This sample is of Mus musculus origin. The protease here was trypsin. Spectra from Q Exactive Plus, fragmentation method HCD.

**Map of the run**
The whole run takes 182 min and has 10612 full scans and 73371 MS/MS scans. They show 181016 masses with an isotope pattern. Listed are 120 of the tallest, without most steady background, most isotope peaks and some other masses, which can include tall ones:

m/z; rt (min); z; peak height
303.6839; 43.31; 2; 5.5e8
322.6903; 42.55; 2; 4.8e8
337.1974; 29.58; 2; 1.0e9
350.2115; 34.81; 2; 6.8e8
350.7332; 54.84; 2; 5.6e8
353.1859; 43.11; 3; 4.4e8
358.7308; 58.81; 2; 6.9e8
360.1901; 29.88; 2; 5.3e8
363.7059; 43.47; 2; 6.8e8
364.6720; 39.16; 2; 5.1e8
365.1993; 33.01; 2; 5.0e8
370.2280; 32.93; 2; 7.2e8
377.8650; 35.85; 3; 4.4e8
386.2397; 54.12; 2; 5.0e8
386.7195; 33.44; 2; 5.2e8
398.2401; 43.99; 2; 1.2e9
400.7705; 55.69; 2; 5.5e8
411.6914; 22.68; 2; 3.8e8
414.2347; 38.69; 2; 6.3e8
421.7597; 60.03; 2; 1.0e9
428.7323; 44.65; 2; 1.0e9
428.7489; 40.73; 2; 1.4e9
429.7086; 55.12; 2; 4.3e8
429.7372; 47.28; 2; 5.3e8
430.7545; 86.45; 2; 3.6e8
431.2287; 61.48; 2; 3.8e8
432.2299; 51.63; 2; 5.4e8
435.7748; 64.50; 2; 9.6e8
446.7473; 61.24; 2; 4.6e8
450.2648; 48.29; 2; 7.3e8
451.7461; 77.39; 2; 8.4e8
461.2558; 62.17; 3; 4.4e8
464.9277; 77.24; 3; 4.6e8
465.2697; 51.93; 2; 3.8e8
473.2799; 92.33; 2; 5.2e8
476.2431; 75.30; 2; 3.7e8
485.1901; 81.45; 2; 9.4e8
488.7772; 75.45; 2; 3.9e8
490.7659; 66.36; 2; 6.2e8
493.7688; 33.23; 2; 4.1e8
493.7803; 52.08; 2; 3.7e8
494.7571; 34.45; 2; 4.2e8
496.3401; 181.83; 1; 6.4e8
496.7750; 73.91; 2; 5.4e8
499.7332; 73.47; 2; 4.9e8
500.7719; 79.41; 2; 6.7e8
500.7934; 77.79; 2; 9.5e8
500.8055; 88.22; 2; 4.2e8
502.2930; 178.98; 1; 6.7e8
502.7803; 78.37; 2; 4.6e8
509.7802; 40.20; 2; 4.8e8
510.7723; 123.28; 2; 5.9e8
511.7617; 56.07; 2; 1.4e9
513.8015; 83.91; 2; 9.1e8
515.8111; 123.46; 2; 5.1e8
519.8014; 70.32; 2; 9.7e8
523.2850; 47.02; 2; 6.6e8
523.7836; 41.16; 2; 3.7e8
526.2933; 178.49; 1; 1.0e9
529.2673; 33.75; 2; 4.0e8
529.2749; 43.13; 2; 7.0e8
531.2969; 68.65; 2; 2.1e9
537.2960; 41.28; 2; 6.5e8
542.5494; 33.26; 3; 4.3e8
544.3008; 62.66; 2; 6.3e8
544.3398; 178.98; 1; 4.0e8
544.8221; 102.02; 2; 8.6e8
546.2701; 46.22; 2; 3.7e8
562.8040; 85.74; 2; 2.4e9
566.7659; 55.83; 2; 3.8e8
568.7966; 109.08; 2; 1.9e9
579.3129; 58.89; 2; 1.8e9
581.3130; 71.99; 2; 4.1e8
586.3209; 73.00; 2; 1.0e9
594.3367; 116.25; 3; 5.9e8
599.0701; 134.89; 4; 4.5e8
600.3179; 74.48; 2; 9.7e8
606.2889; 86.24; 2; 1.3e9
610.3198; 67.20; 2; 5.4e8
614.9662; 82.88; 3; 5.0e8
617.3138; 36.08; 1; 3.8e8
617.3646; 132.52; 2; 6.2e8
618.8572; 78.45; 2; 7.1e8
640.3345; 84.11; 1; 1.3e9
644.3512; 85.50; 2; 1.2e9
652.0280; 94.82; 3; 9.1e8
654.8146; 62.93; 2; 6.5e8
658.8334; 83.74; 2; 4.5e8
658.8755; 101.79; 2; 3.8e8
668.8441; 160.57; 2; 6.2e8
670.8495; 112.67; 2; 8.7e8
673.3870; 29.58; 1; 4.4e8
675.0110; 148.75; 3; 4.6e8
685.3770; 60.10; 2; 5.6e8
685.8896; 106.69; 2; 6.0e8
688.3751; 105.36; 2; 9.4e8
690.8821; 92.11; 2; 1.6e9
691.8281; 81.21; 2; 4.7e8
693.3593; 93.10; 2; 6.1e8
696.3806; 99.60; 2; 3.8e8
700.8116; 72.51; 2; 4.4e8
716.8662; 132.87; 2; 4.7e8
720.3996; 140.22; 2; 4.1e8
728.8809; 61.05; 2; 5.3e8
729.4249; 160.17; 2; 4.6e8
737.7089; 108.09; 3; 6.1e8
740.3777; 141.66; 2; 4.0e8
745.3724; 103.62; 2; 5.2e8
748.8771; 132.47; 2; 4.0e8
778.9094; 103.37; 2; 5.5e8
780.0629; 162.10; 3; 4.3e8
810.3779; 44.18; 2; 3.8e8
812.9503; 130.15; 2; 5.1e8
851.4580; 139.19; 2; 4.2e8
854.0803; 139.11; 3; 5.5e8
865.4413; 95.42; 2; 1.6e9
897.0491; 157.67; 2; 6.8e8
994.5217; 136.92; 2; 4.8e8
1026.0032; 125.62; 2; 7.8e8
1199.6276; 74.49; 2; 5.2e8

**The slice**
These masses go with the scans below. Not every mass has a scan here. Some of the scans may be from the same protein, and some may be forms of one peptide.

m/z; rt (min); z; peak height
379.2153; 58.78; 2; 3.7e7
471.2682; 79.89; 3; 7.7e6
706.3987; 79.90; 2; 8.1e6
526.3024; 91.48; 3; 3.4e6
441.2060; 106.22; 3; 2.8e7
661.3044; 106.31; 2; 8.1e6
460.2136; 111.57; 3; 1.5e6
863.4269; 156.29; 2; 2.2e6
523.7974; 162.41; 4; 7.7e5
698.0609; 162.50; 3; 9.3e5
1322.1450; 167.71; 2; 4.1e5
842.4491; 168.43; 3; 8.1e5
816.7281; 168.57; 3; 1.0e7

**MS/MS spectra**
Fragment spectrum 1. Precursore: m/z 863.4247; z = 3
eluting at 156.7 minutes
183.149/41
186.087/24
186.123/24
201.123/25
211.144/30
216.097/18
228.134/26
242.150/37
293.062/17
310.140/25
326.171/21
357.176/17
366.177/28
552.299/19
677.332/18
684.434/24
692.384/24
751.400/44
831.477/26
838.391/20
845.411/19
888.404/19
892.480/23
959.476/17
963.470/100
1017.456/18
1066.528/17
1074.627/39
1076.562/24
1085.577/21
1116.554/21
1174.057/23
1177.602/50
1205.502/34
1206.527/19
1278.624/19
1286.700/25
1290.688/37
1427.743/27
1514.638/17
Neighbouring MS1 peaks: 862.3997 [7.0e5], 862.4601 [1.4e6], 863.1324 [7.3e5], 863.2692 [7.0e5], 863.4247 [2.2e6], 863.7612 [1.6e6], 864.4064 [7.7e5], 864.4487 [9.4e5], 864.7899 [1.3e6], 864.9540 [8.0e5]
First choice: LQDTTFSFGYHLTLPQADMVFR isolated at M+1 (0.90)
Source protein: Mitochondrial import receptor subunit TOM40B (Tomm40l, Q9CZR3)
Peak annotations: 242.15 -> b2+; 357.18 -> b3+; 552.30 -> y4+; 963.47 -> y8+; 1076.56 -> y9+; 1177.60 -> y10+; 1290.69 -> y11+; 1427.74 -> y12+

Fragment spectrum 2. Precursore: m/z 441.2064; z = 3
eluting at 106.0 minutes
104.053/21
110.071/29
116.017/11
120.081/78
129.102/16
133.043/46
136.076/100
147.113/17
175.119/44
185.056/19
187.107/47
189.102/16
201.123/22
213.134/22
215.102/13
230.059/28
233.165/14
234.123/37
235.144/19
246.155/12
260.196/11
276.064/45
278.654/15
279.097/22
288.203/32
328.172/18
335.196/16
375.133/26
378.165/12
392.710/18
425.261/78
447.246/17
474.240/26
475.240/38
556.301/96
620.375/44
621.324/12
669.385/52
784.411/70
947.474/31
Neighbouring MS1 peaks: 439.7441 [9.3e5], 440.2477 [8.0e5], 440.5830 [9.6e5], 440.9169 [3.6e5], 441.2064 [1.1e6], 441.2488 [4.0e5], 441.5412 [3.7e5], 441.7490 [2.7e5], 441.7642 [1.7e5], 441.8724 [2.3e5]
First choice: C[Carbamidomethyl]DVYDIMHLR (0.99)
Source protein: NADH dehydrogenase [ubiquinone] 1 alpha subcomplex subunit 9, mitochondrial (Ndufa9, Q9DC69)
Peak annotations: 104.05 -> imm. M; 110.07 -> imm. H; 133.04 -> a1+; 136.08 -> imm. Y; 175.12 -> y1+; 187.11 -> int DV-CO; 213.13 -> y3++; 215.10 -> int DV; 276.06 -> b2+; 278.65 -> y4++; 279.10 -> int YD; 288.20 -> y2+; 335.20 -> y5++; 375.13 -> b3+; 378.17 -> int DVY; 392.71 -> y6++; 425.26 -> y3+; 474.24 -> y7++; 556.30 -> y4+; 669.39 -> y5+; 784.41 -> y6+; 947.47 -> y7+

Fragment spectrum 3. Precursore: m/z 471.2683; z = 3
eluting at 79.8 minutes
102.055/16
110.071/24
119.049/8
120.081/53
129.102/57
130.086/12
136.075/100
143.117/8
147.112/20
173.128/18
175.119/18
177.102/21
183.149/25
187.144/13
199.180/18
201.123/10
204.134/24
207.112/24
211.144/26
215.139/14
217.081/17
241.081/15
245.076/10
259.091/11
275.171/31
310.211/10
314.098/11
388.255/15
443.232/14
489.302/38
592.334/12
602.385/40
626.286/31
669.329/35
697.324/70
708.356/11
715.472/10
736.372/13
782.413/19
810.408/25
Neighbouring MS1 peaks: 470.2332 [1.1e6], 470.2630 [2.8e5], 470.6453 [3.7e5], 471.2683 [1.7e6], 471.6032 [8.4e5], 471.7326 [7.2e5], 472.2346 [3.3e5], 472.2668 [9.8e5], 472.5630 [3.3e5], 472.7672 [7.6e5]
First choice: RPGEEGAILTLAGK (0.99)
Source protein: Mitochondrial import receptor subunit TOM40B (Tomm40l, Q9CZR3)
Peak annotations: 102.06 -> imm. E; 129.10 -> y1-H2O+; 130.09 -> y1-NH3+; 147.11 -> y1+; 204.13 -> y2+; 275.17 -> y3+; 388.26 -> y4+; 489.30 -> y5+; 602.39 -> y6+; 626.29 -> b6+; 669.33 -> a7+; 697.32 -> b7+; 715.47 -> y7+; 782.41 -> a8+; 810.41 -> b8+

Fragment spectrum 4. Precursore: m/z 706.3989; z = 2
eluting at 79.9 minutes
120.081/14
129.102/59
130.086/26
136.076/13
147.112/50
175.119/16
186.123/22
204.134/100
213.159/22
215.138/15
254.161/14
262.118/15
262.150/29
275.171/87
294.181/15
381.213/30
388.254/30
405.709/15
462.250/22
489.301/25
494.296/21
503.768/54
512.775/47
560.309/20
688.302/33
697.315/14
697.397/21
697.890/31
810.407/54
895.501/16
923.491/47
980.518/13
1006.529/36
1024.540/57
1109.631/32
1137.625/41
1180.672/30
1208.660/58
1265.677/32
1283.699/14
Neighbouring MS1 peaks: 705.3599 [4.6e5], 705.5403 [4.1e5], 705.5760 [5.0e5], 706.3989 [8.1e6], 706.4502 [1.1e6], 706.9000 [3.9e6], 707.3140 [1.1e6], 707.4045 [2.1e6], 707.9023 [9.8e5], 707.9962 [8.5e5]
Same neutral mass as scan 3, in a different charge state and at about the same time. Recurring here: scan 3's b8+, y1+, y2+, y3+, y4+ and y5+.
First choice: RPGEEGAILTLAGK (0.99)
Source protein: Mitochondrial import receptor subunit TOM40B (Tomm40l, Q9CZR3)
Peak annotations: 129.10 -> y1-H2O+; 130.09 -> y1-NH3+; 147.11 -> y1+; 186.12 -> y2-H2O+; 204.13 -> y2+; 215.14 -> int LT; 254.16 -> b2+; 275.17 -> y3+; 388.25 -> y4+; 405.71 -> b8++; 462.25 -> b9++; 489.30 -> y5+; 503.77 -> b10-H2O++; 512.78 -> b10++; 560.31 -> b11-H2O++; 697.40 -> precursor-H2O++; 697.89 -> precursor-NH3++; 810.41 -> b8+; 895.50 -> a9+; 923.49 -> b9+; 1006.53 -> b10-H2O+; 1024.54 -> b10+; 1109.63 -> a11+; 1137.63 -> b11+; 1180.67 -> a12+; 1208.66 -> b12+; 1265.68 -> b13+

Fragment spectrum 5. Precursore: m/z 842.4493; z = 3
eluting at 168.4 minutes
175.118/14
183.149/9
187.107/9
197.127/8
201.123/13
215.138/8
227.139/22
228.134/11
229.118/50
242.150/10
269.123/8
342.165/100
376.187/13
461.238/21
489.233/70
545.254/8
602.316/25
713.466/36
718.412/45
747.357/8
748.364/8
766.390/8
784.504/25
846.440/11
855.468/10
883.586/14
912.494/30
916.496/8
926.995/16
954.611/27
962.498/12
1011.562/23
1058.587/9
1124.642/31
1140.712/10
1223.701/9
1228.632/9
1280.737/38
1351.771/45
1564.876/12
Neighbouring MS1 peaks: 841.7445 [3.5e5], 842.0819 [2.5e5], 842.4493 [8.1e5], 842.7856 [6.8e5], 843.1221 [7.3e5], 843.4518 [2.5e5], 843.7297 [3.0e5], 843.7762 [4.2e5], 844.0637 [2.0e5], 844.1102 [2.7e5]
First choice: [Acetyl]-ALDFLAGC[Carbamidomethyl]AGGVAGVIVGHPFDIVK (0.99)
Source protein: Mitochondrial basic amino acids transporter (Slc25a29, Q8BL03)
Peak annotations: 201.12 -> int LD-CO; 227.14 -> b2+; 228.13 -> int GVA; 229.12 -> int LD; 242.15 -> int LAG; 342.17 -> b3+; 376.19 -> int LDF; 461.24 -> a4+; 489.23 -> b4+; 602.32 -> b5+; 718.41 -> y6+; 855.47 -> y7+; 912.49 -> y8+; 927.00 -> y19++; 962.50 -> y20++; 1011.56 -> y9+; 1124.64 -> y10+; 1223.70 -> y11+; 1280.74 -> y12+; 1351.77 -> y13+; 1564.88 -> y16+

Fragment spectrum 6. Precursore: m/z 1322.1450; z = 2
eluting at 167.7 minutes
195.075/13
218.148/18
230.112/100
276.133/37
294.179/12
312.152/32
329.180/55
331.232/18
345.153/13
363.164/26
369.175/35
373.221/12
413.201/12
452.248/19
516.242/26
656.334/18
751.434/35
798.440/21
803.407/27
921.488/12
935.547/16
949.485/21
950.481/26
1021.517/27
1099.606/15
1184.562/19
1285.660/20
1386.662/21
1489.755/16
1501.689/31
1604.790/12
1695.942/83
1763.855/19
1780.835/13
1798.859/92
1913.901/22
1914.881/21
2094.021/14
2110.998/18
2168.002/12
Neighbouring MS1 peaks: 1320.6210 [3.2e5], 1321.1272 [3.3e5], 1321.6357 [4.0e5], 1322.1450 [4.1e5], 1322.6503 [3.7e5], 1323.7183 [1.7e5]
First choice: TQVFGPVDPTVN[Deamidated]TTYAFFNTFFK isolated at M+1 (0.90)
Source protein: Beta-hexosaminidase subunit beta (Hexb, P20060)
Peak annotations: 230.11 -> b2+; 294.18 -> y2+; 312.15 -> b3-NH3+; 329.18 -> b3+; 345.15 -> int FNT-H2O; 363.16 -> int FNT; 369.18 -> int GPVD; 413.20 -> int VDPT; 516.24 -> b5-NH3+; 656.33 -> y5+; 803.41 -> y6+; 950.48 -> y7+; 1021.52 -> y8+; 1184.56 -> y9+; 1386.66 -> y11+; 1501.69 -> y12+; 1780.84 -> y15-H2O+; 1798.86 -> y15+; 1913.90 -> y16+

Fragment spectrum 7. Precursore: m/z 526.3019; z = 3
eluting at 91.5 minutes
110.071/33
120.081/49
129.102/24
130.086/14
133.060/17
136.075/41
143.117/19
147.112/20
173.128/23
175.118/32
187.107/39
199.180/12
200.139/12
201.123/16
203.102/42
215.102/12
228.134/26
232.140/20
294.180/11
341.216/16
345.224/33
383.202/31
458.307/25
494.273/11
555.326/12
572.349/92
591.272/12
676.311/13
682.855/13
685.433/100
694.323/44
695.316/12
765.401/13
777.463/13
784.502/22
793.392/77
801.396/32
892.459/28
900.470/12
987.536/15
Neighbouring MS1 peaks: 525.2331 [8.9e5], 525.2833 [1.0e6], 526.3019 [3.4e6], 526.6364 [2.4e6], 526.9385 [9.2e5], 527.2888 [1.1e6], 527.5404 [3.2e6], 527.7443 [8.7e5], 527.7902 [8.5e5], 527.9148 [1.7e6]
First choice: [Carbamidomethyl]-AVQHSNVVINLIGR (0.70)
Source protein: NADH dehydrogenase [ubiquinone] 1 alpha subcomplex subunit 9, mitochondrial (Ndufa9, Q9DC69), if the peptide is right
Peak annotations: 110.07 -> imm. H; 175.12 -> y1+; 200.14 -> a2+; 228.13 -> b2+; 232.14 -> y2+; 341.22 -> int INL; 345.22 -> y3+; 458.31 -> y4+; 494.27 -> b9-H2O++; 555.33 -> y5-NH3+; 572.35 -> y5+; 676.31 -> b6-H2O+; 685.43 -> y6+; 694.32 -> b6+; 765.40 -> a7+; 784.50 -> y7+; 793.39 -> b7+; 892.46 -> b8+; 987.54 -> b9-H2O+

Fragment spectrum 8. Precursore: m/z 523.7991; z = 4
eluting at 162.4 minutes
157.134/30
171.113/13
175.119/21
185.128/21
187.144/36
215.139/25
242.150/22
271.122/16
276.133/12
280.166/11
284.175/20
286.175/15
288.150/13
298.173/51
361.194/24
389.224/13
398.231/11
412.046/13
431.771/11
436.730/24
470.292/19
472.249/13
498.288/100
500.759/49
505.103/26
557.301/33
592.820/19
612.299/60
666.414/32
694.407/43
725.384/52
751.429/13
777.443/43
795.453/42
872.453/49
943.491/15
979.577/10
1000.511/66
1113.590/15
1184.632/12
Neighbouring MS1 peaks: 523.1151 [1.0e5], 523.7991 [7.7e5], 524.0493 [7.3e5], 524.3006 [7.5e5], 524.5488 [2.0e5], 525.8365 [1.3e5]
First choice: MRPLPVTLALGAFLNHWR (0.99)
Source protein: Mitochondrial import receptor subunit TOM40B (Tomm40l, Q9CZR3)
Peak annotations: 157.13 -> int LA-CO; 171.11 -> int LG; 175.12 -> y1+; 185.13 -> int LA; 187.14 -> int TL-CO; 215.14 -> int TL; 242.15 -> int ALG; 271.12 -> b2-NH3+; 276.13 -> int GAF; 286.18 -> int TLA; 288.15 -> b2+; 298.17 -> b5++; 361.19 -> y2+; 389.22 -> b7-H2O++; 398.23 -> b7++; 436.73 -> y6++; 470.29 -> a4+; 472.25 -> y7++; 498.29 -> b4+; 500.76 -> y8++; 557.30 -> y9++; 592.82 -> y10++; 612.30 -> y4+; 666.41 -> a6+; 694.41 -> b6+; 725.38 -> y5+; 777.44 -> b7-H2O+; 795.45 -> b7+; 872.45 -> y6+; 943.49 -> y7+; 979.58 -> b9+; 1000.51 -> y8+; 1113.59 -> y9+; 1184.63 -> y10+

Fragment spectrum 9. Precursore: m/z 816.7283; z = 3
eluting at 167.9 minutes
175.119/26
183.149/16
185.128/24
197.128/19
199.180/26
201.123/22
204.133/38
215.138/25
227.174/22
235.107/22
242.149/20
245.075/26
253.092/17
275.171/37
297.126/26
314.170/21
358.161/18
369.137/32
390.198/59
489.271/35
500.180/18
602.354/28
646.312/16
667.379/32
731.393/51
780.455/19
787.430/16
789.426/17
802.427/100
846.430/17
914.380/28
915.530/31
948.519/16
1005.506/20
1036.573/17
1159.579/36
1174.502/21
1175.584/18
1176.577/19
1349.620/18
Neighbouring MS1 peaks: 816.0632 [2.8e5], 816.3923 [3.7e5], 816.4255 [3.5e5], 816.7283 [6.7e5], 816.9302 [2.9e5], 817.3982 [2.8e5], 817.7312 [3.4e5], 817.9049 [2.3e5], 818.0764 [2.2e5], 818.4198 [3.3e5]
First choice: WAFFM[Oxidation]ASGPYLDEIAELVDAGK isolated at M+2 (0.95)
Source protein: NAD(P)H oxidoreductase RTN4IP1, mitochondrial (Rtn4ip1, Q924D0)
Peak annotations: 185.13 -> int IA; 204.13 -> y2+; 245.08 -> int DE; 275.17 -> y3+; 314.17 -> int EIA; 358.16 -> int LDE; 390.20 -> y4+; 489.27 -> y5+; 602.35 -> y6+; 731.39 -> y7+; 802.43 -> y8+; 914.38 -> b8+; 1159.58 -> y11+; 1174.50 -> b10+

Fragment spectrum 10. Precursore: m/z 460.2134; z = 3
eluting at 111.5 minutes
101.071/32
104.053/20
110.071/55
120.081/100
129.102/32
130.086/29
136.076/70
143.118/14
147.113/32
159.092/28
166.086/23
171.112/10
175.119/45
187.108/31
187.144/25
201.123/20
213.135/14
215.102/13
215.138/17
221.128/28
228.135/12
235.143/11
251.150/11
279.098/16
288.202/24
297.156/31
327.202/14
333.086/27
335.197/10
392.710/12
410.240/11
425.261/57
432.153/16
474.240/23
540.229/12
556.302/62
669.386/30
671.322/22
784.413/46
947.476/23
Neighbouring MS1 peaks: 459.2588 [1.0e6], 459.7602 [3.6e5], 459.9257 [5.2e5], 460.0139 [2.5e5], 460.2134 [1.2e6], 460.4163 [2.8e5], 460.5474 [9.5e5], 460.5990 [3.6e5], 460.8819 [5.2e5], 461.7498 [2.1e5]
Relative to scan 2, the neutral mass is about 57.02 Da heavier. Shared peaks include that scan's y3++, y4+, y5+, y5++, y6+, y6++, y7+ and y7++. Moved by the same mass: that scan's b2+ to 333.09, b3+ to 432.15.
First choice: [Carbamidomethyl]-C[Carbamidomethyl]DVYDIMHLR (0.70)
Source protein: NADH dehydrogenase [ubiquinone] 1 alpha subcomplex subunit 9, mitochondrial (Ndufa9, Q9DC69), if the peptide is right
Peak annotations: 104.05 -> imm. M; 110.07 -> imm. H; 136.08 -> imm. Y; 175.12 -> y1+; 187.11 -> int DV-CO; 213.14 -> y3++; 215.10 -> int DV; 251.15 -> int HL; 279.10 -> int YD; 288.20 -> y2+; 333.09 -> b2+; 335.20 -> y5++; 392.71 -> y6++; 425.26 -> y3+; 432.15 -> b3+; 474.24 -> y7++; 556.30 -> y4+; 669.39 -> y5+; 784.41 -> y6+; 947.48 -> y7+

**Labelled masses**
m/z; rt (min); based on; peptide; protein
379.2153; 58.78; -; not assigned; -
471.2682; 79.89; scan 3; RPGEEGAILTLAGK; Tomm40l
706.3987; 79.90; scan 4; RPGEEGAILTLAGK; Tomm40l
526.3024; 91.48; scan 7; [Carbamidomethyl]-AVQHSNVVINLIGR (uncertain); Ndufa9, if the peptide is right
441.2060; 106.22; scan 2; C[Carbamidomethyl]DVYDIMHLR; Ndufa9
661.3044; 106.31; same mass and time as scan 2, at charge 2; C[Carbamidomethyl]DVYDIMHLR; Ndufa9
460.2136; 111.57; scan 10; [Carbamidomethyl]-C[Carbamidomethyl]DVYDIMHLR (uncertain); Ndufa9, if the peptide is right
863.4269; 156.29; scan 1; LQDTTFSFGYHLTLPQADMVFR isolated at M+1; Tomm40l
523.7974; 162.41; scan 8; MRPLPVTLALGAFLNHWR; Tomm40l
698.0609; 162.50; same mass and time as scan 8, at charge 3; MRPLPVTLALGAFLNHWR; Tomm40l
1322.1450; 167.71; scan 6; TQVFGPVDPTVN[Deamidated]TTYAFFNTFFK isolated at M+1; Hexb
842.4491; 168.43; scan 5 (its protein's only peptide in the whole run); [Acetyl]-ALDFLAGC[Carbamidomethyl]AGGVAGVIVGHPFDIVK; Slc25a29 (rests on one peptide)
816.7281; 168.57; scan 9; WAFFM[Oxidation]ASGPYLDEIAELVDAGK isolated at M+2; Rtn4ip1

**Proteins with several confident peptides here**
- Scans 1, 3, 4 and 8: 3 peptides of Mitochondrial import receptor subunit TOM40B (Tomm40l, Q9CZR3). These scans cover residues 187-200, 241-262 and 279-296 of its 308 residues.